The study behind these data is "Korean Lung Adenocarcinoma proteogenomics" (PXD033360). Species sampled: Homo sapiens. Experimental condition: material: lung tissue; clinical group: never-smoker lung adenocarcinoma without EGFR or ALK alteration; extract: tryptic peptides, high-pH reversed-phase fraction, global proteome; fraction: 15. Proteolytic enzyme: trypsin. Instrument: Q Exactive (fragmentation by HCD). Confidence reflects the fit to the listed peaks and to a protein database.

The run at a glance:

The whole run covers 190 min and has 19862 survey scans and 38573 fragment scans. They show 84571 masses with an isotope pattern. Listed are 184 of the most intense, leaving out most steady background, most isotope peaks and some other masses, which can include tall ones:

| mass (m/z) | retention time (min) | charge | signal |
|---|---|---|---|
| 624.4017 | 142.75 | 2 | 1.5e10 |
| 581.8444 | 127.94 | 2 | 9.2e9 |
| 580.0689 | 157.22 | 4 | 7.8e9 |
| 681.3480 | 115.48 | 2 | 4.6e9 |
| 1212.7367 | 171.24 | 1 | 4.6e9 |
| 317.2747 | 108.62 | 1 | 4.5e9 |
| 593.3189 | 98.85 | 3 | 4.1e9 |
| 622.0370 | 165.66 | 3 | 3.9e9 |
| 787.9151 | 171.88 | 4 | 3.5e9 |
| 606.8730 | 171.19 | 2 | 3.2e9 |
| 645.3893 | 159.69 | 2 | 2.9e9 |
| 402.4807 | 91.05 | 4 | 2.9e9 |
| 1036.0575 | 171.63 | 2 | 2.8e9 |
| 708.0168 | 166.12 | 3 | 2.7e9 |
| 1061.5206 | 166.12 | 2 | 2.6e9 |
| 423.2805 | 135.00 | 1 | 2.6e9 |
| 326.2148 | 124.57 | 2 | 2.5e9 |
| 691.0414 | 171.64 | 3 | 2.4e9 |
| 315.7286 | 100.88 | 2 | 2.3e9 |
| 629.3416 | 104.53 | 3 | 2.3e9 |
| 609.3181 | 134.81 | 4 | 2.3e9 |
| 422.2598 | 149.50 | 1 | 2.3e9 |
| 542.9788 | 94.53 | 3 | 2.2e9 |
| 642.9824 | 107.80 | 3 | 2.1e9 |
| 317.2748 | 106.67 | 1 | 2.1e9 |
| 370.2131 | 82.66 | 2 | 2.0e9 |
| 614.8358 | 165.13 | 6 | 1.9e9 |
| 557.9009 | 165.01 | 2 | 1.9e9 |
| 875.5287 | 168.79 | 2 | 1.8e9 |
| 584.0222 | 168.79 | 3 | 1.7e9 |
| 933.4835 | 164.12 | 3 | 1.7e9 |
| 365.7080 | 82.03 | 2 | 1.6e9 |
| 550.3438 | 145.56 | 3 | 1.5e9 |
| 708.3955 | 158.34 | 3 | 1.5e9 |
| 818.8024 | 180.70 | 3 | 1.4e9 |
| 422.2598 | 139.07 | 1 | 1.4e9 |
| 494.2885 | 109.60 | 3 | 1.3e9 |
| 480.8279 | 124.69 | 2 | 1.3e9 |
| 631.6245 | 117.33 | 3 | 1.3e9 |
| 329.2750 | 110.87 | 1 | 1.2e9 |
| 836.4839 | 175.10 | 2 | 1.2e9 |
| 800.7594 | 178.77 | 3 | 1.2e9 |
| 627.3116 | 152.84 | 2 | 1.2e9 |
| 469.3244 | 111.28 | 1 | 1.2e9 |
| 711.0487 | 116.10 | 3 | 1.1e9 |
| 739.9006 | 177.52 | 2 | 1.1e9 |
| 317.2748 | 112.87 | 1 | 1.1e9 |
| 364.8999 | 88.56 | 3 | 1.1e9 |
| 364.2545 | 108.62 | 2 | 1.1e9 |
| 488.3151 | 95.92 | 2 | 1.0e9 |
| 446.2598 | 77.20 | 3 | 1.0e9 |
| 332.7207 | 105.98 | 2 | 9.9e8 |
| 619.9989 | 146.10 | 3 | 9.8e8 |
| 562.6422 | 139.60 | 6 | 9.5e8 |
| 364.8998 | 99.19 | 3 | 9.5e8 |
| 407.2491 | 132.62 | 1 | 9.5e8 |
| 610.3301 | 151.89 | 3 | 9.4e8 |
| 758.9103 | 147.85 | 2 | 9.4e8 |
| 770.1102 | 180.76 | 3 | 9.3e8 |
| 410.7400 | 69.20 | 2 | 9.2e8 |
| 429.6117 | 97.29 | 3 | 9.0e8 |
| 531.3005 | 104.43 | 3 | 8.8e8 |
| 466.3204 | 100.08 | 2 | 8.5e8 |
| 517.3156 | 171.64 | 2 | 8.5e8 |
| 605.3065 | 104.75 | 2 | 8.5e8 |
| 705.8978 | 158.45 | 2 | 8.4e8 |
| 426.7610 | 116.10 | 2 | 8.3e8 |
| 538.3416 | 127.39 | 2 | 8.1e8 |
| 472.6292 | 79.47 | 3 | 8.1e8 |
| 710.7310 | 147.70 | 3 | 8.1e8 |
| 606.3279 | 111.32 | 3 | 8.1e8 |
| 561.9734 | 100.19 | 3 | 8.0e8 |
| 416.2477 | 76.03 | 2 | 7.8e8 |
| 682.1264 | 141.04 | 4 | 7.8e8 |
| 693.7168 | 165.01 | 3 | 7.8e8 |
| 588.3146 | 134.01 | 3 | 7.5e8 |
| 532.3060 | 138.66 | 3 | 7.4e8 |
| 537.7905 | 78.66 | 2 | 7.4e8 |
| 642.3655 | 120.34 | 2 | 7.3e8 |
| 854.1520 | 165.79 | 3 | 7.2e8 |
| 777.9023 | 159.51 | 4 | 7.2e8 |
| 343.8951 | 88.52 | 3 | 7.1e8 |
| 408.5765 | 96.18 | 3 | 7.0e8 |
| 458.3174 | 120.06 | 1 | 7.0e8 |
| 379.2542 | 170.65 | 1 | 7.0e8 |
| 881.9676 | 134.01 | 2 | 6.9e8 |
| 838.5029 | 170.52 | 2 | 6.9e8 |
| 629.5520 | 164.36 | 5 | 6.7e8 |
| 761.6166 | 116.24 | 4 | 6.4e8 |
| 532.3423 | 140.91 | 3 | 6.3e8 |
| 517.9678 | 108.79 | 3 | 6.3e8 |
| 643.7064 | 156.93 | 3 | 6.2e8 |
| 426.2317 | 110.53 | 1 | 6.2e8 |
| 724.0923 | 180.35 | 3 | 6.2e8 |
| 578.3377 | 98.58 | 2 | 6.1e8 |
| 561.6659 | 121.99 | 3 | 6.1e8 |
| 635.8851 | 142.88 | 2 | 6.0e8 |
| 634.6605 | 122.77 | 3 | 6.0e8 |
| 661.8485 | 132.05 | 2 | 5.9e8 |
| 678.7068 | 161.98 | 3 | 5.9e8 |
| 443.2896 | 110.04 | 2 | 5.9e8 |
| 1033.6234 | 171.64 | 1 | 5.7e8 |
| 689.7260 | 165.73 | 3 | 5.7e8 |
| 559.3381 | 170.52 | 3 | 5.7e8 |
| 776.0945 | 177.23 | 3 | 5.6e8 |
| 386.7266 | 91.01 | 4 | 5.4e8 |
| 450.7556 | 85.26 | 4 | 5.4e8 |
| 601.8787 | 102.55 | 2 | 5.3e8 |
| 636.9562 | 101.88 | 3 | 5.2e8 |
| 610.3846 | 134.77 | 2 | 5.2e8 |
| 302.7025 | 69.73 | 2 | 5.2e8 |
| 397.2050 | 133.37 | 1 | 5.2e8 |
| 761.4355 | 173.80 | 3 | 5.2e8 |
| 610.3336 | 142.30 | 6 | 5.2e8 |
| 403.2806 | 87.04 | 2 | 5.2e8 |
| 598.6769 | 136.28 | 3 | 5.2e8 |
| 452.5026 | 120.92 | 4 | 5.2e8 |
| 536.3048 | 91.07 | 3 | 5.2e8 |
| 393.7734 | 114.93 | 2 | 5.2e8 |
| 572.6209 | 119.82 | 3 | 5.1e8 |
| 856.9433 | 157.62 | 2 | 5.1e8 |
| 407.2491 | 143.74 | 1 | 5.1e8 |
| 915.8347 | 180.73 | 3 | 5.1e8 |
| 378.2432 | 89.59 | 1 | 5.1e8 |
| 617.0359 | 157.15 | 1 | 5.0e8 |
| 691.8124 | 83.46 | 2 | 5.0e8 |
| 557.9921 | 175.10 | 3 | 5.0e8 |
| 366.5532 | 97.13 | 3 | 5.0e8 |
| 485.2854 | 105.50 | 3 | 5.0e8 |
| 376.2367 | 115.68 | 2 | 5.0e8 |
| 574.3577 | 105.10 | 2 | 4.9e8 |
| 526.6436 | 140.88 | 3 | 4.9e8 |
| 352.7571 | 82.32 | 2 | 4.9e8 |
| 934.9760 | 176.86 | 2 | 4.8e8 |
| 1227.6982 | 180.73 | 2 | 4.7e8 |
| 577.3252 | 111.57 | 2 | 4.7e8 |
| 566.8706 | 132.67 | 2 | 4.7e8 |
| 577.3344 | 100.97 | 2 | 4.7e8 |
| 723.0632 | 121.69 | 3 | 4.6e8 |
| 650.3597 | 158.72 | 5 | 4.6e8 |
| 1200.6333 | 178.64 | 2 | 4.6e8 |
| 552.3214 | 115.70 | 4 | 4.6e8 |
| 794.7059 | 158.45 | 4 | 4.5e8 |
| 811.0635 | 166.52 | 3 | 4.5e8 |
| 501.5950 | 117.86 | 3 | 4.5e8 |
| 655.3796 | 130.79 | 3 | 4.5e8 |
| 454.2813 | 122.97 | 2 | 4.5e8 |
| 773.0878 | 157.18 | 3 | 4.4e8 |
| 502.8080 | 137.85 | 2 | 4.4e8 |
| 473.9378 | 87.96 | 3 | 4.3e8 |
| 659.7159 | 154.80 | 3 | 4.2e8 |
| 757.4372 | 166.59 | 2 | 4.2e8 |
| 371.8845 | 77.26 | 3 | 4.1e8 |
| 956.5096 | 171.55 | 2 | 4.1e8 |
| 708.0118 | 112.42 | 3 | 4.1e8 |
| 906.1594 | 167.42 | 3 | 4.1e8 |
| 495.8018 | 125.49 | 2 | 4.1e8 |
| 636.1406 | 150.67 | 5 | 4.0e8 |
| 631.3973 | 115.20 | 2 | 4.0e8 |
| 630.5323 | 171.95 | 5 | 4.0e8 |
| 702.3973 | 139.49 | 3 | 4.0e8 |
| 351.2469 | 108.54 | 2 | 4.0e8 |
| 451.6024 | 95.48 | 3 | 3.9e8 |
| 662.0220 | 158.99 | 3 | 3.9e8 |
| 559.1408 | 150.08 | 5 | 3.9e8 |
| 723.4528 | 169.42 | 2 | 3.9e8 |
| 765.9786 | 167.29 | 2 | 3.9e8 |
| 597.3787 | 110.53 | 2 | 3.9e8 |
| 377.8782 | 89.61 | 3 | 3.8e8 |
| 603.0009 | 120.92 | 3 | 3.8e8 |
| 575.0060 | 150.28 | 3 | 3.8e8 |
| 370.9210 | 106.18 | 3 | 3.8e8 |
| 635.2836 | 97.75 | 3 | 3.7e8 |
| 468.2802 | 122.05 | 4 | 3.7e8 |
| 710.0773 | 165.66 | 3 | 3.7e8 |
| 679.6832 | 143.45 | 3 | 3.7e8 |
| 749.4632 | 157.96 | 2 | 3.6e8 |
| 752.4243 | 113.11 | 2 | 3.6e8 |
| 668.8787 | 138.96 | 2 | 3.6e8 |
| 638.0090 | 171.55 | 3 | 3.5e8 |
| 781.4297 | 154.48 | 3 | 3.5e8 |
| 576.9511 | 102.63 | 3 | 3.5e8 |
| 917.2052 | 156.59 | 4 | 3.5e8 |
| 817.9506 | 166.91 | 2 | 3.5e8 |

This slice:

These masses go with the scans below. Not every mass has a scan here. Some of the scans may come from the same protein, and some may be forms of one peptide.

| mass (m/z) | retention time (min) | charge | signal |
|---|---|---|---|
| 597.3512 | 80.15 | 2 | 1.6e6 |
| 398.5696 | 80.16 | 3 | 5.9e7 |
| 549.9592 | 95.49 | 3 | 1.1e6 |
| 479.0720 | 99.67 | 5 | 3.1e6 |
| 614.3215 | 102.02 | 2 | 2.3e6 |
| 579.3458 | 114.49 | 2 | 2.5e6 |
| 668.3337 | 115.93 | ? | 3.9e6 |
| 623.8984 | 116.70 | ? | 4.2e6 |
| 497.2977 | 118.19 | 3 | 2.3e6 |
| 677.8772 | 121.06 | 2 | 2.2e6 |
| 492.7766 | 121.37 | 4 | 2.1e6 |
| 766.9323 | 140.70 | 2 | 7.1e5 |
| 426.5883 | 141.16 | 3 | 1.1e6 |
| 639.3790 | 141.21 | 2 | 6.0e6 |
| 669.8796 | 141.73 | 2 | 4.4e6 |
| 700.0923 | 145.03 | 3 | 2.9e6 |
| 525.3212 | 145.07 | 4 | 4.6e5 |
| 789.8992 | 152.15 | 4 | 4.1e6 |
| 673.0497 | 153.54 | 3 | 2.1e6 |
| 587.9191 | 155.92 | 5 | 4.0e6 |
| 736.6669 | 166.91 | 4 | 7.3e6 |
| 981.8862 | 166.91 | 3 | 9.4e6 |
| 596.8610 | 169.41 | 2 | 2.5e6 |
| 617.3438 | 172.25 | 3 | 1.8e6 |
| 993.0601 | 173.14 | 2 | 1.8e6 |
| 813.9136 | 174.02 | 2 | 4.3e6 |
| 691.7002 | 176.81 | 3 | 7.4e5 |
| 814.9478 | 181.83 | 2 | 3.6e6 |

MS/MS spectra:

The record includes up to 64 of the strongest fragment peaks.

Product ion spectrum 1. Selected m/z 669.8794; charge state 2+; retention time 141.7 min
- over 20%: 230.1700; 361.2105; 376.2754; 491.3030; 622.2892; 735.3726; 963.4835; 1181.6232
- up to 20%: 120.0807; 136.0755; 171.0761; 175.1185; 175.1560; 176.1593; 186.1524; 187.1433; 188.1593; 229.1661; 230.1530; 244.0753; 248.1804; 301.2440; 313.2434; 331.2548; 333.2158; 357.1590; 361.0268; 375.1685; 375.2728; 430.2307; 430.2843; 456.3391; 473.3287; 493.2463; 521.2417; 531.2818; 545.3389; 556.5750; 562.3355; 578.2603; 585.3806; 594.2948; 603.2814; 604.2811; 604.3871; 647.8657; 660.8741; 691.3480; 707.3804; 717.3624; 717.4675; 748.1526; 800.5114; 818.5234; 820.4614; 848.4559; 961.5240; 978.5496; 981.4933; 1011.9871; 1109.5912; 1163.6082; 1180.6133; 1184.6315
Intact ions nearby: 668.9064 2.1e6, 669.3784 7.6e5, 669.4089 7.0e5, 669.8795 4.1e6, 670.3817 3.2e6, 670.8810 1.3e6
Top hit: [TMT6plex]-MC[Carbamidomethyl]TLIDK[TMT6plex] - 0.99
Protein: Coatomer subunit alpha (COPA, P53621)
Peak identities: 230.1700 = intact tag; 333.2158 = a1; 357.1590 = internal-C[Carbamidomethyl]TL-H2O; 361.2105 = b1; 375.1685 = internal-C[Carbamidomethyl]TL; 376.2754 = y1; 491.3030 = y2; 493.2463 = a2; 521.2417 = b2; 594.2948 = a3; 604.2811 = b3-H2O; 604.3871 = y3; 622.2892 = b3; 660.8741 = p-H2O^2+; 707.3804 = a4; 717.3624 = b4-H2O; 717.4675 = y4; 735.3726 = b4; 800.5114 = y5-H2O; 818.5234 = y5; 820.4614 = a5; 848.4559 = b5; 961.5240 = y6-NH3; 963.4835 = b6; 978.5496 = y6

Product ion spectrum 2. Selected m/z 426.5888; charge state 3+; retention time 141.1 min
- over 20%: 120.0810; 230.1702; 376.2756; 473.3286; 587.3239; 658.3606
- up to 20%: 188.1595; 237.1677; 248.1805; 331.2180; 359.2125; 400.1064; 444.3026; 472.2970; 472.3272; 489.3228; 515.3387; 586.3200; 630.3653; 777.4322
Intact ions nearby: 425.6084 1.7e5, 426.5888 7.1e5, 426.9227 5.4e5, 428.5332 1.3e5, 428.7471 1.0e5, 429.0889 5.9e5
Top hit: [TMT6plex]-ELDAFPK[TMT6plex] - 0.99
Protein: Endoplasmic reticulum-Golgi intermediate compartment protein 2 (ERGIC2, Q96RQ1)
Peak identities: 120.0810 = imm F; 230.1702 = intact tag; 237.1677 = y2^2+; 331.2180 = a1; 359.2125 = b1; 376.2756 = y1; 444.3026 = a2; 472.2970 = b2; 473.3286 = y2; 587.3239 = b3; 630.3653 = a4; 658.3606 = b4

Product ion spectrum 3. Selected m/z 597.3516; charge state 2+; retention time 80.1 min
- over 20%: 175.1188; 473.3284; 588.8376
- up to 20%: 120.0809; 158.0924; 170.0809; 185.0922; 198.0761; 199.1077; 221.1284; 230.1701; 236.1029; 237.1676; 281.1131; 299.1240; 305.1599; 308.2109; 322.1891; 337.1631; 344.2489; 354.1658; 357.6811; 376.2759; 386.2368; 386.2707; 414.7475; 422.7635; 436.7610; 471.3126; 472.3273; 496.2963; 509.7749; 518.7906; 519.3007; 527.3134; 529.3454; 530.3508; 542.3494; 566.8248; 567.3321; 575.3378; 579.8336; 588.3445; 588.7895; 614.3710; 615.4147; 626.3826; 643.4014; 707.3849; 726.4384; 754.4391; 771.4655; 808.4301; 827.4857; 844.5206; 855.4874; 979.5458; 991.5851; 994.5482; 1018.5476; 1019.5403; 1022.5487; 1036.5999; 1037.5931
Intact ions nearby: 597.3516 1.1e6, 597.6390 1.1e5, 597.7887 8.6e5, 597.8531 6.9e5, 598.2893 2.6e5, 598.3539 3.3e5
Top hit: [TMT6plex]-RTGVQTFR - 0.98
Protein: Coatomer subunit alpha (COPA, P53621)
Peak identities: 120.0809 = imm F; 158.0924 = y1-NH3; 175.1188 = y1; 230.1701 = intact tag; 305.1599 = y2-NH3; 322.1891 = y2; 386.2368 = b5^2+; 386.2707 = b1; 436.7610 = b6^2+; 527.3134 = b3-NH3; 588.3445 = p-H2O^2+; 588.8376 = p-NH3^2+; 615.4147 = a4; 626.3826 = b4-NH3; 643.4014 = b4; 707.3849 = y6; 754.4391 = b5-NH3; 771.4655 = b5; 808.4301 = y7; 855.4874 = b6-NH3

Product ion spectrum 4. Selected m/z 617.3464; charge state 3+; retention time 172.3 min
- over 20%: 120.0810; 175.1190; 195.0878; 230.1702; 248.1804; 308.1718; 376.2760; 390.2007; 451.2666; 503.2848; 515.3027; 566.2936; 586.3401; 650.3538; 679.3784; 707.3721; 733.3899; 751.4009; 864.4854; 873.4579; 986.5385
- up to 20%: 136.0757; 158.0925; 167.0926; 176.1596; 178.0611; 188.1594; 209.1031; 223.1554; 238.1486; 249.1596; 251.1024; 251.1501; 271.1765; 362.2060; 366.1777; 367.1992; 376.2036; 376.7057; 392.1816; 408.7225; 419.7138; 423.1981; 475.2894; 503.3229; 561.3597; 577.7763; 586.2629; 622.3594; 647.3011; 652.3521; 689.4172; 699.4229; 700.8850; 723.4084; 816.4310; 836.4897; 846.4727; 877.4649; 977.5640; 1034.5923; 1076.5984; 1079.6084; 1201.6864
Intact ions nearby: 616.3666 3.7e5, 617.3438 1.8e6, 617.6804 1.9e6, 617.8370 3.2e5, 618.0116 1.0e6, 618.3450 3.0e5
Top hit: [TMT6plex]-C[Carbamidomethyl]LFTLLGHLDYIR - 0.99
Protein: Coatomer subunit alpha (COPA, P53621)
Peak identities: 120.0810 = imm F; 136.0757 = imm Y; 158.0925 = y1-NH3; 167.0926 = internal-GH-CO; 175.1190 = y1; 195.0878 = internal-GH; 223.1554 = internal-HL-CO; 230.1702 = intact tag; 251.1501 = internal-HL; 271.1765 = y2-NH3; 308.1718 = internal-LGH; 362.2060 = a1; 366.1777 = internal-HLD; 390.2007 = b1; 392.1816 = internal-LDY; 408.7225 = y6^2+; 423.1981 = internal-GHLD; 451.2666 = y3; 475.2894 = a2; 503.2848 = b2; 566.2936 = y4; 622.3594 = a3; 650.3538 = b3; 679.3784 = y5; 723.4084 = a4; 733.3899 = b4-H2O; 751.4009 = b4; 816.4310 = y6; 836.4897 = a5; 846.4727 = b5-H2O; 864.4854 = b5; 873.4579 = y7; 977.5640 = b6; 986.5385 = y8; 1034.5923 = b7

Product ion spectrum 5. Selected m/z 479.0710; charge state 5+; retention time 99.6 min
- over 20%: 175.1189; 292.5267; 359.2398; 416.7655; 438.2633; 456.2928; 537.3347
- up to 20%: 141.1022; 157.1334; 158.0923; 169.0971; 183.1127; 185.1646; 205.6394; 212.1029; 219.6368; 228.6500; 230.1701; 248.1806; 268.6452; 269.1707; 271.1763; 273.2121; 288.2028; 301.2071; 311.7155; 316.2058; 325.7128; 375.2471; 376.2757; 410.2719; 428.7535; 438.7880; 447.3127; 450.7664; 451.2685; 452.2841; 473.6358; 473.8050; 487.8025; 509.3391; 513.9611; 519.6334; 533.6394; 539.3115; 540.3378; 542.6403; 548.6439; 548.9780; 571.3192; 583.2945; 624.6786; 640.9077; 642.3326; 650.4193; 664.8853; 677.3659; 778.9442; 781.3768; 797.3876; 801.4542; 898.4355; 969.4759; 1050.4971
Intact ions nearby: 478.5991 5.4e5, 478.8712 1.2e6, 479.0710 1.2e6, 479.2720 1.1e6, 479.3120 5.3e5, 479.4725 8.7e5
Top hit: [TMT6plex]-AHVIVM[Oxidation]AATNRPNSIDPALR - 0.90
Protein: Transitional endoplasmic reticulum ATPase (VCP, P55072)
Peak identities: 141.1022 = internal-PA-CO; 158.0923 = y1-NH3; 169.0971 = internal-PA; 175.1189 = y1; 212.1029 = internal-PN; 219.6368 = b2^2+; 228.6500 = y4^2+; 230.1701 = intact tag; 269.1707 = b3^2+; 271.1763 = y2-NH3; 273.2121 = a1; 288.2028 = y2; 301.2071 = b1; 325.7128 = b4^2+; 359.2398 = y3; 375.2471 = b5^2+; 410.2719 = a2; 438.2633 = b2; 456.2928 = y4; 509.3391 = a3; 537.3347 = b3; 571.3192 = y5; 650.4193 = b4; 677.3659 = y12^2+

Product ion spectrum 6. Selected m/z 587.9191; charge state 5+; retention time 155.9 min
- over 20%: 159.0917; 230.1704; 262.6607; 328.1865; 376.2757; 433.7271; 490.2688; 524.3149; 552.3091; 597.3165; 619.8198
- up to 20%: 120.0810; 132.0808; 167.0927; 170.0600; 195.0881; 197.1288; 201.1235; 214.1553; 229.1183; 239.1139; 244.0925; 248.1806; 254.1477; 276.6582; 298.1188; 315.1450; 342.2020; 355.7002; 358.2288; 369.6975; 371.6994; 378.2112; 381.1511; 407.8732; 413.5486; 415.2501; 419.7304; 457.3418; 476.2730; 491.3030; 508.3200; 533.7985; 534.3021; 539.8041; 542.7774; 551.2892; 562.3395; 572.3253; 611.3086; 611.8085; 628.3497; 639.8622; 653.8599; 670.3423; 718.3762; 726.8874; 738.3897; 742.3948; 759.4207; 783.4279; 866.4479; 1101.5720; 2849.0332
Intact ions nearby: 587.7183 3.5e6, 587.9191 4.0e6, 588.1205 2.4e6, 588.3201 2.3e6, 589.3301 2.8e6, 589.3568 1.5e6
Top hit: [TMT6plex]-QGHWQIVDLLLTHGADVNM[Oxidation]ADK[TMT6plex] - 0.90
Protein: Protein TANC2 (TANC2, Q9HCD6)
Peak identities: 159.0917 = imm W; 167.0927 = internal-GH-CO; 195.0881 = internal-GH; 201.1235 = internal-DL-CO; 229.1183 = internal-DL; 230.1704 = intact tag; 239.1139 = internal-TH; 244.0925 = internal-GAD; 276.6582 = b3^2+; 315.1450 = internal-WQ; 328.1865 = internal-IVD; 342.2020 = internal-DLL; 358.2288 = b1; 369.6975 = b4^2+; 376.2757 = y1; 381.1511 = internal-HGAD; 415.2501 = b2; 433.7271 = b5^2+; 490.2688 = b6^2+; 491.3030 = y2; 524.3149 = a3; 534.3021 = b3-H2O; 539.8041 = b7^2+; 552.3091 = b3; 562.3395 = y3; 597.3165 = b8^2+; 653.8599 = b9^2+; 738.3897 = b4; 759.4207 = y5-CH4SO; 866.4479 = b5; 1101.5720 = y9-CH4SO

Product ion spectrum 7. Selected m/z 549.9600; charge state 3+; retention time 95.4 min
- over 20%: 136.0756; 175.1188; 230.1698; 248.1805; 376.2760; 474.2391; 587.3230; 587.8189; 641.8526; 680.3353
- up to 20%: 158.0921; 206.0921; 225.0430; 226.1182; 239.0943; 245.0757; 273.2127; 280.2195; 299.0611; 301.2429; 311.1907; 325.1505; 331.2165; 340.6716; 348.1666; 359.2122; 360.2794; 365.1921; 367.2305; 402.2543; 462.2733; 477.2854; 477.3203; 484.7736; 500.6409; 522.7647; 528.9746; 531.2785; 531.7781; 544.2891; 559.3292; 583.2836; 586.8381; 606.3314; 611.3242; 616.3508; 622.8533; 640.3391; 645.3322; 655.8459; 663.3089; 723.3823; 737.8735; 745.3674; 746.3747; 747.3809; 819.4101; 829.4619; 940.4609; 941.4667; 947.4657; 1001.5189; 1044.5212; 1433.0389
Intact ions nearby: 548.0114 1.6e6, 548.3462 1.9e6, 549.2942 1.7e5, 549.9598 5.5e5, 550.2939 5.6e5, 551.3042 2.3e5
Top hit: [TMT6plex]-EDLPQRPSSAYR - 0.99
Protein: Protein TANC2 (TANC2, Q9HCD6)
Peak identities: 136.0756 = imm Y; 158.0921 = y1-NH3; 175.1188 = y1; 226.1182 = internal-PQ; 230.1698 = intact tag; 331.2165 = a1; 340.6716 = y6^2+; 359.2122 = b1; 474.2391 = b2; 484.7736 = b6^2+; 522.7647 = y9-NH3^2+; 531.2785 = y9^2+; 544.2891 = p-NH3^3+; 559.3292 = a3; 583.2836 = y5; 587.3230 = b3; 587.8189 = y10^2+; 611.3242 = b9-H2O^2+; 645.3322 = y11^2+; 655.8459 = b10^2+; 663.3089 = y6-NH3; 680.3353 = y6; 819.4101 = y7-NH3; 947.4657 = y8-NH3; 1044.5212 = y9-NH3

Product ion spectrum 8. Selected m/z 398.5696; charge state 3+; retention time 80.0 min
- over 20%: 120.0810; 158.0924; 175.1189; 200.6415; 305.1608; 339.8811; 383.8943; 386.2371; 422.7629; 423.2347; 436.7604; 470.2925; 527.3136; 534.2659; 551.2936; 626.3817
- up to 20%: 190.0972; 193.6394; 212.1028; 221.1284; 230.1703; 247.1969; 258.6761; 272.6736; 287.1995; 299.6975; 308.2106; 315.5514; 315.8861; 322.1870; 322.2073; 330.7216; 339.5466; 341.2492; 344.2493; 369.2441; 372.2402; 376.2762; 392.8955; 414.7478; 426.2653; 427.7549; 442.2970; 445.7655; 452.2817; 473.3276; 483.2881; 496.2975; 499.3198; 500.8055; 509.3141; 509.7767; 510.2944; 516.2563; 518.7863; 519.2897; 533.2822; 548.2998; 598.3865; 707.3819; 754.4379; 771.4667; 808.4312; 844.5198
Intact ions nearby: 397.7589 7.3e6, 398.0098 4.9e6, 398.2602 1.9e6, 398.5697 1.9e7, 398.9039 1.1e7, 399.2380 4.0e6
Same neutral mass as scan 3, in a different charge state and at about the same time. Recurring here: scan 3's b5, b5^2+, b6^2+, y1, y2, y6 and y7.
Top hit: [TMT6plex]-RTGVQTFR - 0.99
Protein: Coatomer subunit alpha (COPA, P53621)
Peak identities: 120.0810 = imm F; 158.0924 = y1-NH3; 175.1189 = y1; 193.6394 = b1^2+; 230.1703 = intact tag; 272.6736 = b3^2+; 305.1608 = y2-NH3; 322.1870 = y2; 322.2073 = b4^2+; 386.2371 = b5^2+; 392.8955 = p-NH3^3+; 423.2347 = y3; 427.7549 = b6-H2O^2+; 436.7604 = b6^2+; 470.2925 = b2-NH3; 510.2944 = b7^2+; 527.3136 = b3-NH3; 533.2822 = y4-H2O; 534.2659 = y4-NH3; 551.2936 = y4; 626.3817 = b4-NH3; 707.3819 = y6; 754.4379 = b5-NH3; 771.4667 = b5; 808.4312 = y7

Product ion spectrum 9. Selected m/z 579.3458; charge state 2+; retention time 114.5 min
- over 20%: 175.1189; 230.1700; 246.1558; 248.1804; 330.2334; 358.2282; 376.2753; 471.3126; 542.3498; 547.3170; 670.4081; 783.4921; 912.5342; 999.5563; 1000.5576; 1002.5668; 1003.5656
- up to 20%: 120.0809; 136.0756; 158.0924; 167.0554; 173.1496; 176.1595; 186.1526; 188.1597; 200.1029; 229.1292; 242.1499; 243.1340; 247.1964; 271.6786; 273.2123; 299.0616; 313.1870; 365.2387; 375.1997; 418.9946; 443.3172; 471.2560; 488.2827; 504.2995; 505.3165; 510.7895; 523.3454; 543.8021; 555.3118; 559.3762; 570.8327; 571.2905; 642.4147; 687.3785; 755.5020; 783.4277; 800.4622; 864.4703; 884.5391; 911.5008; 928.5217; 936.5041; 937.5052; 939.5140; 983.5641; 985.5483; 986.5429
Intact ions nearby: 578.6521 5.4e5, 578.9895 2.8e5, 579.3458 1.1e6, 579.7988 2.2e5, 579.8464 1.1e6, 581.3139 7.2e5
Top hit: [TMT6plex]-QLAQLEAR - 0.99
Protein: Rootletin (CROCC, Q5TZA2)
Peak identities: 158.0924 = y1-NH3; 175.1189 = y1; 200.1029 = internal-AQ; 229.1292 = y2-NH3; 230.1700 = intact tag; 242.1499 = internal-QL; 243.1340 = internal-LE; 246.1558 = y2; 313.1870 = internal-LAQ; 330.2334 = a1; 358.2282 = b1; 375.1997 = y3; 443.3172 = a2; 471.2560 = y4-NH3; 471.3126 = b2; 488.2827 = y4; 542.3498 = b3; 570.8327 = p-NH3^2+; 642.4147 = a4; 670.4081 = b4; 687.3785 = y6; 755.5020 = a5; 783.4277 = y7-NH3; 783.4921 = b5; 800.4622 = y7; 884.5391 = a6; 912.5342 = b6; 983.5641 = b7

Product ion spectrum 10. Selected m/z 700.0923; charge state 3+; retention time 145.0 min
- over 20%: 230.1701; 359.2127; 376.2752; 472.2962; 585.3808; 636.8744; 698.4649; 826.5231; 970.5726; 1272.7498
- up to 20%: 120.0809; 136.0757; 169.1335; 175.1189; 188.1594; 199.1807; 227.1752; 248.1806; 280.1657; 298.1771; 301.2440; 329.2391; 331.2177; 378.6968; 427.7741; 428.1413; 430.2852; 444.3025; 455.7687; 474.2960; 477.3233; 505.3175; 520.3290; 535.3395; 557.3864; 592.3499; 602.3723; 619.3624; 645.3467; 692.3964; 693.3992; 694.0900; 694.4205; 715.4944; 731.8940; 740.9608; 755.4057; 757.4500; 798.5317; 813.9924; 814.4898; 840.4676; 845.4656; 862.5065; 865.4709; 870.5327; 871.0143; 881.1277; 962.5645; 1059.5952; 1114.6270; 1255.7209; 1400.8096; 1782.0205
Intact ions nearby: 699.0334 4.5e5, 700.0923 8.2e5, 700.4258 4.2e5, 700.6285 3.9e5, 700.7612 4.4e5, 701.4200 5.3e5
Top hit: [TMT6plex]-ELLLQPVTISRNEK[TMT6plex] - 0.99
Protein: Actin-related protein 2/3 complex subunit 4 (ARPC4, P59998)
Peak identities: 199.1807 = internal-LL-CO; 227.1752 = internal-LL; 230.1701 = intact tag; 280.1657 = internal-PVT-H2O; 298.1771 = internal-PVT; 331.2177 = a1; 359.2127 = b1; 376.2752 = y1; 444.3025 = a2; 472.2962 = b2; 505.3175 = y2; 557.3864 = a3; 585.3808 = b3; 619.3624 = y3; 636.8744 = y9^2+; 692.3964 = y10-NH3^2+; 694.0900 = p-H2O^3+; 694.4205 = p-NH3^3+; 698.4649 = b4; 757.4500 = y11^2+; 798.5317 = a5; 813.9924 = y12^2+; 814.4898 = y12^2+ isotope; 826.5231 = b5; 845.4656 = y5-NH3; 870.5327 = y13^2+; 1059.5952 = y7-NH3; 1255.7209 = y9-NH3; 1272.7498 = y9; 1400.8096 = y10

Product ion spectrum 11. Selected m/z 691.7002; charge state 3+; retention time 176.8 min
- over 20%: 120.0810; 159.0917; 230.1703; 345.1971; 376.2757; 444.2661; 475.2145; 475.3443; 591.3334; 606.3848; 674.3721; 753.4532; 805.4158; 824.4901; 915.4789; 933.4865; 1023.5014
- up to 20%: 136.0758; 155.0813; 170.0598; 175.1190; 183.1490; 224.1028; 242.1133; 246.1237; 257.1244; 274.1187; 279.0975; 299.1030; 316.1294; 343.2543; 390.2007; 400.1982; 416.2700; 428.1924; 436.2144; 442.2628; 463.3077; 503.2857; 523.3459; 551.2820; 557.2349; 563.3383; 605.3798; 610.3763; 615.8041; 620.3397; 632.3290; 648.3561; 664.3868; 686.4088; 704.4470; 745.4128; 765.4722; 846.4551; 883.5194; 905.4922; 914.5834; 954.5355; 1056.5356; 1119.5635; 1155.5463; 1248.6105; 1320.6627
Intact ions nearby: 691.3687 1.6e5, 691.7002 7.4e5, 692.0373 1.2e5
Top hit: [TMT6plex]-DVFTPGSWEAFMVK[TMT6plex] picked at isotope +1 - 0.99
Protein: Tuftelin-interacting protein 11 (TFIP11, Q9UBB9)
Peak identities: 120.0810 = imm F; 155.0813 = internal-PG; 159.0917 = imm W; 224.1028 = internal-PGS-H2O; 230.1703 = intact tag; 242.1133 = internal-PGS; 246.1237 = internal-SW-CO; 274.1187 = internal-SW; 316.1294 = internal-WE; 345.1971 = b1; 376.2757 = y1; 416.2700 = a2; 428.1924 = internal-PGSW; 444.2661 = b2; 475.3443 = y2; 557.2349 = internal-PGSWE; 563.3383 = a3; 591.3334 = b3; 606.3848 = y3; 674.3721 = b4-H2O; 753.4532 = y4; 824.4901 = y5; 846.4551 = b6; 905.4922 = a7; 915.4789 = b7-H2O; 933.4865 = b7; 1119.5635 = b8; 1248.6105 = b9

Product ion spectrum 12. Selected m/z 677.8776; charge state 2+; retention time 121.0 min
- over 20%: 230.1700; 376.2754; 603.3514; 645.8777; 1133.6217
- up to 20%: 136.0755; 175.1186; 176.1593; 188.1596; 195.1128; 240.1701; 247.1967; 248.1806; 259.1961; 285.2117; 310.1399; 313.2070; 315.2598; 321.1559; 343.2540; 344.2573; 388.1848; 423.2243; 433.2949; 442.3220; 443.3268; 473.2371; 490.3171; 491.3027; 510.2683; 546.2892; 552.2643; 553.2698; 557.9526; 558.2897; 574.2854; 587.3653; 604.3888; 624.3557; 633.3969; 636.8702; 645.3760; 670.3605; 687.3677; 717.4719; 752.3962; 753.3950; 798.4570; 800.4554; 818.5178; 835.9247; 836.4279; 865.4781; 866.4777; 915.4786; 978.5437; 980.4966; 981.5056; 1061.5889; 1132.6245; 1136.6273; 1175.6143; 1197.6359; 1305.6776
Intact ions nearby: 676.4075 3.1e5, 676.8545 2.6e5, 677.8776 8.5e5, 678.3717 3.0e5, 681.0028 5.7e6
Against scan 1, this peptide measures about 16.00 Da heavier. Shared peaks include scan 1's y1, y2, y3, y4, y5 and y6.
Top hit: [TMT6plex]-M[Oxidation]C[Carbamidomethyl]TLIDK[TMT6plex] - 0.90
Protein: Coatomer subunit alpha (COPA, P53621)
Peak identities: 230.1700 = intact tag; 376.2754 = y1; 473.2371 = b2-CH4SO; 491.3027 = y2; 574.2854 = b3-CH4SO; 587.3653 = y3-NH3; 604.3888 = y3; 645.8777 = p-CH4SO^2+; 687.3677 = b4-CH4SO; 717.4719 = y4; 800.4554 = b5-CH4SO; 818.5178 = y5; 915.4786 = b6-CH4SO; 978.5437 = y6

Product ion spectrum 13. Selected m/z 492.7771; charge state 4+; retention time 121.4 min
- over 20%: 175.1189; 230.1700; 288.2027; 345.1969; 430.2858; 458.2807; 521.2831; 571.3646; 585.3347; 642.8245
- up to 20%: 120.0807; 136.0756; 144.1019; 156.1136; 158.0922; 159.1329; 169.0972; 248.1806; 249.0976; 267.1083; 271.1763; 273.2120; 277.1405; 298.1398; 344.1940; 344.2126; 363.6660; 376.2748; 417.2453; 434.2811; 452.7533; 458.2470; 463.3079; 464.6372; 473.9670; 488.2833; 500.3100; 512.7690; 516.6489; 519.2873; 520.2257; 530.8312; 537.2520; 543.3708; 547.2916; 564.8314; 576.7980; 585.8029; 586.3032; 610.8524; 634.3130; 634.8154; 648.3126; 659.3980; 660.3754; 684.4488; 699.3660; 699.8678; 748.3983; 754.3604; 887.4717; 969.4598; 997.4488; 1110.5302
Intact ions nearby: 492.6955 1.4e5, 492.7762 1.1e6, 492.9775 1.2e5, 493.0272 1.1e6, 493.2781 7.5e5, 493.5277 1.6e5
Top hit: [TMT6plex]-DLLINEHRYPAEIR - 0.99
Protein: 5'-nucleotidase domain-containing protein 3 (NT5DC3, Q86UY8)
Peak identities: 136.0756 = imm Y; 158.0922 = y1-NH3; 169.0972 = internal-PA; 175.1189 = y1; 230.1700 = intact tag; 249.0976 = internal-EH-H2O; 267.1083 = internal-EH; 271.1763 = y2-NH3; 288.2027 = y2; 298.1398 = internal-PAE; 345.1969 = b1; 417.2453 = y3; 430.2858 = a2; 452.7533 = y7^2+; 458.2807 = b2; 488.2833 = y4; 512.7690 = y8-NH3^2+; 521.2831 = y8^2+; 537.2520 = internal-NEHR; 543.3708 = a3; 571.3646 = b3; 576.7980 = y9-H2O^2+; 585.3347 = y5; 585.8029 = y9^2+; 586.3032 = y9^2+ isotope; 610.8524 = b8^2+; 634.3130 = y10-NH3^2+; 634.8154 = y10-NH3^2+ isotope; 642.8245 = y10^2+; 684.4488 = b4; 699.3660 = y11^2+; 699.8678 = y11^2+ isotope; 748.3983 = y6; 887.4717 = y7-NH3

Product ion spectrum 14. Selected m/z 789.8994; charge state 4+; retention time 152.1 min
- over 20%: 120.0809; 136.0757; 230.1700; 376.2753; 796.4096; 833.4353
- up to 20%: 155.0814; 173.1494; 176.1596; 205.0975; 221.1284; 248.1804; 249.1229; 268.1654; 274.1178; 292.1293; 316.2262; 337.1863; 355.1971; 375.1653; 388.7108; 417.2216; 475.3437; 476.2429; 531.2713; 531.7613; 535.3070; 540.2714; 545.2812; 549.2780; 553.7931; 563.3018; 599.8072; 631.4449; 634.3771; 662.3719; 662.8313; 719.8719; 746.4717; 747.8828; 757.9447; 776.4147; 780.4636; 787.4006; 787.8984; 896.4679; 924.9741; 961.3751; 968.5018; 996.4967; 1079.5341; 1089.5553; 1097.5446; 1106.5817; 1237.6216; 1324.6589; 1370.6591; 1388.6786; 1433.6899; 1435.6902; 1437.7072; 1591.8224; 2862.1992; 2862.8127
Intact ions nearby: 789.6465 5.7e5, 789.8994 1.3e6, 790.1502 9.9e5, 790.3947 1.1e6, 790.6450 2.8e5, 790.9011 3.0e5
Top hit: [TMT6plex]-M[Oxidation]YSVNGYTFGSLPGLSMC[Carbamidomethyl]AEDRVK[TMT6plex] - 0.90
Protein: Ceruloplasmin (CP, P00450)
Peak identities: 120.0809 = imm F; 136.0757 = imm Y; 155.0814 = internal-PG; 205.0975 = internal-FG; 221.1284 = internal-TF-CO; 230.1700 = intact tag; 249.1229 = internal-TF; 268.1654 = internal-LPG; 274.1178 = internal-FGS-H2O; 292.1293 = internal-FGS; 316.2262 = y3^2+; 355.1971 = internal-GSLP; 376.2753 = y1; 475.3437 = y2; 531.2713 = y12^3+; 540.2714 = b2; 545.2812 = y7-NH3^2+; 553.7931 = y7^2+; 563.3018 = b3-CH4SO; 631.4449 = y3; 662.3719 = b4-CH4SO; 662.8313 = y9^2+; 746.4717 = y4; 747.8828 = y11^2+; 776.4147 = b5-CH4SO; 787.4006 = y12-H2O^2+; 787.8984 = y12-NH3^2+; 796.4096 = y12^2+; 833.4353 = b6-CH4SO; 896.4679 = y14^2+; 924.9741 = y15^2+; 996.4967 = b7-CH4SO; 1089.5553 = y7-NH3; 1097.5446 = b8-CH4SO; 1106.5817 = y7; 1237.6216 = y8; 1324.6589 = y9; 1591.8224 = y12

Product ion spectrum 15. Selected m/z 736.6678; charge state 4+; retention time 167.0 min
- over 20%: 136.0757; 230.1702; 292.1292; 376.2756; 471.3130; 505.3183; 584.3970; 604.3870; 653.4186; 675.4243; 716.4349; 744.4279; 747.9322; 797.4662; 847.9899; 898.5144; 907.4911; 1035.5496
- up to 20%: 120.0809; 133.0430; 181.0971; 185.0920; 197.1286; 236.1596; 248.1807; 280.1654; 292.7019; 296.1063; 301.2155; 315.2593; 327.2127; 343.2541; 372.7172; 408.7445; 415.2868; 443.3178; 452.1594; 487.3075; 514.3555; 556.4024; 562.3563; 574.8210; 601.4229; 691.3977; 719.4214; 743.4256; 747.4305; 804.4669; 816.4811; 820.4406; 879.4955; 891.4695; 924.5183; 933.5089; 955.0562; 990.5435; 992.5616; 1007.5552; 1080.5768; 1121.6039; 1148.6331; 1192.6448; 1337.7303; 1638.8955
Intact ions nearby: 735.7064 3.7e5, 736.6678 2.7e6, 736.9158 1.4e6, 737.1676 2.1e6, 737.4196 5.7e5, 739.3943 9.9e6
Top hit: [TMT6plex]-LQLC[Carbamidomethyl]YQLTTVGK[TMT6plex]FEEAVEK[TMT6plex] - 0.99
Protein: Coatomer subunit alpha (COPA, P53621)
Peak identities: 120.0809 = imm F; 133.0430 = imm C(cam); 136.0757 = imm Y; 230.1702 = intact tag; 292.1292 = internal-YQ; 315.2593 = a1; 343.2541 = b1; 376.2756 = y1; 415.2868 = internal-GK[TMT6plex]; 443.3178 = a2; 452.1594 = internal-C[Carbamidomethyl]YQ; 471.3130 = b2; 487.3075 = y2-H2O; 505.3183 = y2; 514.3555 = internal-VGK[TMT6plex]; 556.4024 = a3; 562.3563 = internal-GK[TMT6plex]F; 584.3970 = b3; 604.3870 = y3; 675.4243 = y4; 691.3977 = internal-GK[TMT6plex]FE; 716.4349 = a4; 719.4214 = y8^2+; 744.4279 = b4; 747.9322 = y9^2+; 797.4662 = y10^2+; 804.4669 = y5; 847.9899 = y11^2+; 879.4955 = a5; 898.5144 = y12^2+; 907.4911 = b5; 933.5089 = y6; 955.0562 = y13^2+; 1007.5552 = a6; 1035.5496 = b6; 1080.5768 = y7; 1148.6331 = b7

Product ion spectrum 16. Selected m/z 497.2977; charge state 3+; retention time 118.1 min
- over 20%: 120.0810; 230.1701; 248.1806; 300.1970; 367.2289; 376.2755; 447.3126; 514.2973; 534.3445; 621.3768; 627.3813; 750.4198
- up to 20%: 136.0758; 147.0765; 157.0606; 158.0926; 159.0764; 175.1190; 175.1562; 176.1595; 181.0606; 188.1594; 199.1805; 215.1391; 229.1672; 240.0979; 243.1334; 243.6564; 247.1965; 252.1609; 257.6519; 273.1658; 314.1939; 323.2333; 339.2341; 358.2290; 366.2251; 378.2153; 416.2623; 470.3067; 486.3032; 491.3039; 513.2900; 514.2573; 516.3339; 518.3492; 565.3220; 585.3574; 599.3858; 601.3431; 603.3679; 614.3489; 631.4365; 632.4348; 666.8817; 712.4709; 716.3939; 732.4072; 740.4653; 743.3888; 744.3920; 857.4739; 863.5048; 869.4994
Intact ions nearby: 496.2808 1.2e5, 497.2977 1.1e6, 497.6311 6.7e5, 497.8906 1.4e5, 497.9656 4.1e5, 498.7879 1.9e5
Top hit: [TMT6plex]-HFLIESSAK[TMT6plex] - 0.99
Protein: Tensin-4 (TNS4, Q8IZW8)
Peak identities: 120.0810 = imm F; 159.0764 = internal-SA; 215.1391 = internal-IE-CO; 230.1701 = intact tag; 243.1334 = internal-IE; 257.6519 = b2^2+; 314.1939 = b3^2+; 339.2341 = a1; 367.2289 = b1; 376.2755 = y1; 447.3126 = y2; 486.3032 = a2; 514.2973 = b2; 516.3339 = y3-H2O; 534.3445 = y3; 599.3858 = a3; 603.3679 = y4-H2O; 621.3768 = y4; 627.3813 = b3; 712.4709 = a4; 732.4072 = y5-H2O; 740.4653 = b4; 750.4198 = y5; 863.5048 = y6; 869.4994 = b5

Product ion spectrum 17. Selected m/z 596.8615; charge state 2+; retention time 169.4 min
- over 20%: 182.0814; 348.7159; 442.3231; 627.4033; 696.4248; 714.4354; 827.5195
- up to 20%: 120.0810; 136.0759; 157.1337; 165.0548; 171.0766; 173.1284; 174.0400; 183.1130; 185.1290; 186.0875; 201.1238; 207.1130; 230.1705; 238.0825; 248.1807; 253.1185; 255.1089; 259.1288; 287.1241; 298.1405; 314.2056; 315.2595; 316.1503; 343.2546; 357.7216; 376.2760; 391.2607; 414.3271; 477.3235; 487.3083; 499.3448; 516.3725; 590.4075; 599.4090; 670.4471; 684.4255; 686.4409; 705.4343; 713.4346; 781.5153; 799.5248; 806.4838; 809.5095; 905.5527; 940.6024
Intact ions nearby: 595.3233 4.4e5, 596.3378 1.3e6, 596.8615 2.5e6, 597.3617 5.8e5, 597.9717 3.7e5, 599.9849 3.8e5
Top hit: [TMT6plex]-LVGQSIIAY - 0.99
Protein: Coatomer subunit alpha (COPA, P53621)
Peak identities: 136.0759 = imm Y; 157.1337 = internal-IA-CO; 173.1284 = internal-SI-CO; 182.0814 = y1; 183.1130 = internal-SI-H2O; 185.1290 = internal-IA; 186.0875 = internal-GQ; 201.1238 = internal-SI; 230.1705 = intact tag; 253.1185 = y2; 314.2056 = internal-SII; 315.2595 = a1; 343.2546 = b1; 414.3271 = a2; 442.3231 = b2; 499.3448 = b3; 599.4090 = a4; 627.4033 = b4; 686.4409 = a5; 696.4248 = b5-H2O; 714.4354 = b5; 799.5248 = a6; 809.5095 = b6-H2O; 827.5195 = b6; 940.6024 = b7

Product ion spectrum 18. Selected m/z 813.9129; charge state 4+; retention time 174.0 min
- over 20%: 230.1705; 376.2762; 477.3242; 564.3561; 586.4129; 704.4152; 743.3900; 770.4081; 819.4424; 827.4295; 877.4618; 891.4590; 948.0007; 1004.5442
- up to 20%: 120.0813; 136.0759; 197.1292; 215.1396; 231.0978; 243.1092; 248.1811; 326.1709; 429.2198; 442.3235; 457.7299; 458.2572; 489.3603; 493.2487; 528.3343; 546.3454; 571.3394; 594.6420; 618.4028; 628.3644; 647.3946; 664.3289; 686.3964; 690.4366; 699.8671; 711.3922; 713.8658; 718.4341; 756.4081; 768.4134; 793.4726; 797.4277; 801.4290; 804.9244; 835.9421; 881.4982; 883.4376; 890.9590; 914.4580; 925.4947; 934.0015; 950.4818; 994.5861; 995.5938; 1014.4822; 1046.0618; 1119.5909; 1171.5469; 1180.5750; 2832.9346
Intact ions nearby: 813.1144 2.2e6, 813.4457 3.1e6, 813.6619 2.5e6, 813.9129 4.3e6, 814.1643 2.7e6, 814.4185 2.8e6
Top hit: [TMT6plex]-GGNIGDGGGAADRVINQILTEMDGM[Oxidation]STK[TMT6plex] picked at isotope +1 - 0.99
Protein: Transitional endoplasmic reticulum ATPase (VCP, P55072)
Peak identities: 197.1292 = internal-LT-H2O; 215.1396 = internal-LT; 230.1705 = intact tag; 231.0978 = internal-TE; 243.1092 = internal-NQ; 376.2762 = y1; 458.2572 = b3; 477.3242 = y2; 546.3454 = y3-H2O; 564.3561 = y3; 571.3394 = b4; 628.3644 = b5; 647.3946 = y4-CH4SO; 664.3289 = b13^2+; 704.4152 = y5-CH4SO; 711.3922 = y4; 713.8658 = b14^2+; 743.3900 = b6; 768.4134 = y5; 770.4081 = b15^2+; 819.4424 = y6-CH4SO; 827.4295 = b16^2+; 883.4376 = y6; 891.4590 = b17^2+; 914.4580 = b9; 948.0007 = b18^2+; 950.4818 = y7-CH4SO; 1004.5442 = b19^2+; 1014.4822 = y7; 1046.0618 = b20-H2O^2+; 1119.5909 = b21^2+; 1171.5469 = b12; 1180.5750 = y9-CH4SO

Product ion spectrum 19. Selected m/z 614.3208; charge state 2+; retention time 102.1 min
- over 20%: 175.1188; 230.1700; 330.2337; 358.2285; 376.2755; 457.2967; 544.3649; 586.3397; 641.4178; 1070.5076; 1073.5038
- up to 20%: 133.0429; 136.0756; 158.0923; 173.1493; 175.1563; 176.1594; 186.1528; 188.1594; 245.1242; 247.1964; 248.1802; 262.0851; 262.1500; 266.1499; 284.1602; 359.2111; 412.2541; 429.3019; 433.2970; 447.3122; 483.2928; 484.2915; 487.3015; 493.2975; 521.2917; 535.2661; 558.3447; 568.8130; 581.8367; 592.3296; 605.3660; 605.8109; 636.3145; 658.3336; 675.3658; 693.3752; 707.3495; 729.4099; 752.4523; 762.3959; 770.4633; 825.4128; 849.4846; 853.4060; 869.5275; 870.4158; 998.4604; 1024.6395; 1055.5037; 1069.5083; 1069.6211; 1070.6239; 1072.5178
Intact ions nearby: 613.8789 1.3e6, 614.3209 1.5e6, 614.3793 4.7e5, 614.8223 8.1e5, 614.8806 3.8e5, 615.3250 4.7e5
Top hit: [TMT6plex]-QYATC[Carbamidomethyl]LSR - 0.99
Protein: Vitamin K-dependent gamma-carboxylase (GGCX, P38435)
Peak identities: 133.0429 = imm C(cam); 136.0756 = imm Y; 158.0923 = y1-NH3; 175.1188 = y1; 230.1700 = intact tag; 245.1242 = y2-NH3; 262.1500 = y2; 330.2337 = a1; 358.2285 = b1; 493.2975 = a2; 521.2917 = b2; 535.2661 = y4; 592.3296 = b3; 605.8109 = p-NH3^2+; 636.3145 = y5; 675.3658 = b4-H2O; 693.3752 = b4; 707.3495 = y6; 825.4128 = a5; 853.4060 = b5; 870.4158 = y7

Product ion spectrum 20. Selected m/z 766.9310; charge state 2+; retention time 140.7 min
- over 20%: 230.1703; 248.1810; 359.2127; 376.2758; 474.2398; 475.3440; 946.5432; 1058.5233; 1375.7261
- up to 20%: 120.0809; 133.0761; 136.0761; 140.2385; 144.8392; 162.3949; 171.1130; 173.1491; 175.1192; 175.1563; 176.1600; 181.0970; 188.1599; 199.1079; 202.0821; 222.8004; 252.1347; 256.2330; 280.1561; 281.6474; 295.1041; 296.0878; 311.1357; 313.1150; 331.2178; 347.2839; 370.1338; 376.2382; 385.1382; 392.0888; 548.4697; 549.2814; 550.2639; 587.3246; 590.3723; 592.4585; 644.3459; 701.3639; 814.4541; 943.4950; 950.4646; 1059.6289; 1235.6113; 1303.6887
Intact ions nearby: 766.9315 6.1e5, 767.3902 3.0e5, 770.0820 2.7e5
Top hit: [TMT6plex]-EDIGGLEDVK[TMT6plex] - 0.99
Protein: Transitional endoplasmic reticulum ATPase (VCP, P55072)
Peak identities: 171.1130 = internal-IG; 230.1703 = intact tag; 331.2178 = a1; 359.2127 = b1; 376.2758 = y1; 474.2398 = b2; 475.3440 = y2; 587.3246 = b3; 590.3723 = y3; 644.3459 = b4; 701.3639 = b5; 814.4541 = b6; 943.4950 = b7; 946.5432 = y7; 1058.5233 = b8; 1059.6289 = y8

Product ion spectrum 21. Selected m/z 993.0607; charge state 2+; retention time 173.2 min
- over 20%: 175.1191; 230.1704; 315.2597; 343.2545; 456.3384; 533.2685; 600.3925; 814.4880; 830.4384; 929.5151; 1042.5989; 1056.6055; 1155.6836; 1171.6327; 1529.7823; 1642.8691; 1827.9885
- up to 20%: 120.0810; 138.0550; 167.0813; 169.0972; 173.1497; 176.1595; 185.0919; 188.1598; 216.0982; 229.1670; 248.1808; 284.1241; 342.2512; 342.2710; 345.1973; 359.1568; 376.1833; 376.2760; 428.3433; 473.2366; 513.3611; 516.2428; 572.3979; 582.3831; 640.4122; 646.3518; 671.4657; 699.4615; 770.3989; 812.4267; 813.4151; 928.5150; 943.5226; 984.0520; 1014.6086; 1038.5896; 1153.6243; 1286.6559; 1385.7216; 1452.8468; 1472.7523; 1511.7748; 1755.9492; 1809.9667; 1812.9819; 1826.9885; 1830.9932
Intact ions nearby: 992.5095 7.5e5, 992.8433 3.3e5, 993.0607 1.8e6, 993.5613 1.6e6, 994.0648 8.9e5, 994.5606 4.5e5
Top hit: [TMT6plex]-LIGSVDDLLPSLPSSSR - 0.99
Protein: Protein-tyrosine kinase 2-beta (PTK2B, Q14289)
Peak identities: 167.0813 = internal-PS-H2O; 175.1191 = y1; 185.0919 = internal-PS; 230.1704 = intact tag; 315.2597 = a1; 343.2545 = b1; 359.1568 = internal-GSVD; 428.3433 = a2; 456.3384 = b2; 513.3611 = b3; 516.2428 = y5-NH3; 533.2685 = y5; 572.3979 = a4; 582.3831 = b4-H2O; 600.3925 = b4; 646.3518 = y6; 671.4657 = a5; 699.4615 = b5; 812.4267 = y8-H2O; 813.4151 = y8-NH3; 814.4880 = b6; 830.4384 = y8; 929.5151 = b7; 943.5226 = y9; 984.0520 = p-H2O^2+; 1014.6086 = a8; 1038.5896 = y10-H2O; 1042.5989 = b8; 1056.6055 = y10; 1153.6243 = y11-H2O; 1155.6836 = b9; 1171.6327 = y11; 1286.6559 = y12; 1385.7216 = y13; 1452.8468 = b12; 1472.7523 = y14; 1511.7748 = y15-H2O; 1529.7823 = y15; 1642.8691 = y16

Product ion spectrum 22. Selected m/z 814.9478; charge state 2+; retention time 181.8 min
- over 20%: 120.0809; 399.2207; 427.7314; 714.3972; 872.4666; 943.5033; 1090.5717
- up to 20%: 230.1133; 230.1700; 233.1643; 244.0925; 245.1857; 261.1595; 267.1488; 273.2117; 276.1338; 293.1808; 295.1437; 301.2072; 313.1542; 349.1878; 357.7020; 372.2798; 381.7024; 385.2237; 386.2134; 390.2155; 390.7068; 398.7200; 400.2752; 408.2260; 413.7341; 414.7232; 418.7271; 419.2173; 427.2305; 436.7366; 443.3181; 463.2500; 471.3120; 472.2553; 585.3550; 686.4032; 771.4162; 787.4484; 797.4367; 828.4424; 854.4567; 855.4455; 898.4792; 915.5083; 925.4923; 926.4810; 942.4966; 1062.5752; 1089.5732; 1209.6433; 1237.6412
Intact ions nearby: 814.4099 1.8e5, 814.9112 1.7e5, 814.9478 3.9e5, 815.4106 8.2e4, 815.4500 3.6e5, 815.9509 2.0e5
Top hit: [TMT6plex]-AVANETGAFFFLI - 0.99
Protein: Transitional endoplasmic reticulum ATPase (VCP, P55072)
Peak identities: 120.0809 = imm F; 230.1133 = internal-TGA; 230.1700 = intact tag; 233.1643 = internal-FL-CO; 244.0925 = internal-NE; 245.1857 = y2; 261.1595 = internal-FL; 267.1488 = internal-FF-CO; 273.2117 = a1; 276.1338 = internal-GAF; 295.1437 = internal-FF; 301.2072 = b1; 372.2798 = a2; 400.2752 = b2; 408.2260 = internal-FFL; 443.3181 = a3; 471.3120 = b3; 585.3550 = b4; 686.4032 = a5; 714.3972 = b5; 797.4367 = b6-H2O; 854.4567 = b7-H2O; 855.4455 = b7-NH3; 872.4666 = b7; 915.5083 = a8; 925.4923 = b8-H2O; 926.4810 = b8-NH3; 943.5033 = b8; 1062.5752 = a9; 1090.5717 = b9; 1209.6433 = a10; 1237.6412 = b10

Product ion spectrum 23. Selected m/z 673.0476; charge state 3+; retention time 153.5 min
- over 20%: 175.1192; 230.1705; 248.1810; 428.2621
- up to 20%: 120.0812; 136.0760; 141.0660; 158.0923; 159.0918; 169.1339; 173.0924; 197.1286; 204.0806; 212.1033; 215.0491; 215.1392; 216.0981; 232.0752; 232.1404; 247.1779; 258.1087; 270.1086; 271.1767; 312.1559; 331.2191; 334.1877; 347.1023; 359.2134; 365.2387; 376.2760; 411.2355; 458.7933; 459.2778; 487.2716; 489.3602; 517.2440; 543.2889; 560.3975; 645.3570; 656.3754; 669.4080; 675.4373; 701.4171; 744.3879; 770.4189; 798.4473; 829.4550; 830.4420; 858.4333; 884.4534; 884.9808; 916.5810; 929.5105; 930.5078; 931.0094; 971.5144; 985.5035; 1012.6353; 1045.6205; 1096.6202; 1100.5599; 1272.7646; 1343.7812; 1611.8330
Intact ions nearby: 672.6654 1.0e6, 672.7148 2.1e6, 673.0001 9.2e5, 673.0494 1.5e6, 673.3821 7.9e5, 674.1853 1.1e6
Top hit: [TMT6plex]-EQEELLARLEAEK[TMT6plex] picked at isotope +1 - 0.90
Protein: Rootletin (CROCC, Q5TZA2)
Peak identities: 230.1705 = intact tag; 331.2191 = a1; 359.2134 = b1; 376.2760 = y1; 459.2778 = a2; 487.2716 = b2; 656.3754 = b9^2+; 829.4550 = y12^2+; 830.4420 = a5; 858.4333 = b5; 971.5144 = b6; 1045.6205 = y7

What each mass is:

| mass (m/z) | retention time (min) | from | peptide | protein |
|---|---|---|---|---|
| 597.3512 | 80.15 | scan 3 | [TMT6plex]-RTGVQTFR | COPA |
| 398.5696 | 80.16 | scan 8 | [TMT6plex]-RTGVQTFR | COPA |
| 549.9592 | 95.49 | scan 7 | [TMT6plex]-EDLPQRPSSAYR | TANC2 |
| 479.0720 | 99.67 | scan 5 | [TMT6plex]-AHVIVM[Oxidation]AATNRPNSIDPALR | VCP |
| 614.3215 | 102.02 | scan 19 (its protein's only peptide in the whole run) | [TMT6plex]-QYATC[Carbamidomethyl]LSR | GGCX (rests on one peptide) |
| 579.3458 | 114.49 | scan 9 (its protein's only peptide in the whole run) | [TMT6plex]-QLAQLEAR | CROCC (rests on one peptide) |
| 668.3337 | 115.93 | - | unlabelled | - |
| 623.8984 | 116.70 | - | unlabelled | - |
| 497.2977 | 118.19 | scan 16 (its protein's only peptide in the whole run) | [TMT6plex]-HFLIESSAK[TMT6plex] | TNS4 (rests on one peptide) |
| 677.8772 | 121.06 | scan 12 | [TMT6plex]-M[Oxidation]C[Carbamidomethyl]TLIDK[TMT6plex] | COPA |
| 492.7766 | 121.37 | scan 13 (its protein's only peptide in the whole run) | [TMT6plex]-DLLINEHRYPAEIR | NT5DC3 (rests on one peptide) |
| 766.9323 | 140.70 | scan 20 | [TMT6plex]-EDIGGLEDVK[TMT6plex] | VCP |
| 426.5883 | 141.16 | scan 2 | [TMT6plex]-ELDAFPK[TMT6plex] | ERGIC2 |
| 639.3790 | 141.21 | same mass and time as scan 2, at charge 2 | [TMT6plex]-ELDAFPK[TMT6plex] | ERGIC2 |
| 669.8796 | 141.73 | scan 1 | [TMT6plex]-MC[Carbamidomethyl]TLIDK[TMT6plex] | COPA |
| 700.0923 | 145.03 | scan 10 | [TMT6plex]-ELLLQPVTISRNEK[TMT6plex] | ARPC4 |
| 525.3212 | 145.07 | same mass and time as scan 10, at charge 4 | [TMT6plex]-ELLLQPVTISRNEK[TMT6plex] | ARPC4 |
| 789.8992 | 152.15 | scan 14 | [TMT6plex]-M[Oxidation]YSVNGYTFGSLPGLSMC[Carbamidomethyl]AEDRVK[TMT6plex] | CP |
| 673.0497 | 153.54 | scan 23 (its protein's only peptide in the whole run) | [TMT6plex]-EQEELLARLEAEK[TMT6plex] picked at isotope +1 | CROCC (rests on one peptide) |
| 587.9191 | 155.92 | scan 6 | [TMT6plex]-QGHWQIVDLLLTHGADVNM[Oxidation]ADK[TMT6plex] | TANC2 |
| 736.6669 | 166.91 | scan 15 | [TMT6plex]-LQLC[Carbamidomethyl]YQLTTVGK[TMT6plex]FEEAVEK[TMT6plex] | COPA |
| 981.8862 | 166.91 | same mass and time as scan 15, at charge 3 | [TMT6plex]-LQLC[Carbamidomethyl]YQLTTVGK[TMT6plex]FEEAVEK[TMT6plex] | COPA |
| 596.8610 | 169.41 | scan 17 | [TMT6plex]-LVGQSIIAY | COPA |
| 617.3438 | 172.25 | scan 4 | [TMT6plex]-C[Carbamidomethyl]LFTLLGHLDYIR | COPA |
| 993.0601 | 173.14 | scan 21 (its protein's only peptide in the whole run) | [TMT6plex]-LIGSVDDLLPSLPSSSR | PTK2B (rests on one peptide) |
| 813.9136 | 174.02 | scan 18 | [TMT6plex]-GGNIGDGGGAADRVINQILTEMDGM[Oxidation]STK[TMT6plex] picked at isotope +1 | VCP |
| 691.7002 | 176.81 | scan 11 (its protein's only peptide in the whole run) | [TMT6plex]-DVFTPGSWEAFMVK[TMT6plex] picked at isotope +1 | TFIP11 (rests on one peptide) |
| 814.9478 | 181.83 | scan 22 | [TMT6plex]-AVANETGAFFFLI | VCP |

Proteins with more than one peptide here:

- Scans 1, 3, 4, 8, 12, 15 and 17: 5 peptides of Coatomer subunit alpha (COPA, P53621). These scans cover residues 40-46, 85-97, 281-288, 620-628 and 1010-1028 of its 1224 residues.
- Scans 5, 18, 20 and 22: 4 peptides of Transitional endoplasmic reticulum ATPase (VCP, P55072). These scans cover residues 257-269, 339-358, 477-486 and 587-614 of its 806 residues.
- Scans 6 and 7: 2 peptides of Protein TANC2 (TANC2, Q9HCD6). These scans cover residues 1077-1098 and 1695-1706 of its 1990 residues.
- Scans 9 and 23: 2 peptides of Rootletin (CROCC, Q5TZA2). These scans cover residues 919-926 and 1023-1035 of its 2017 residues.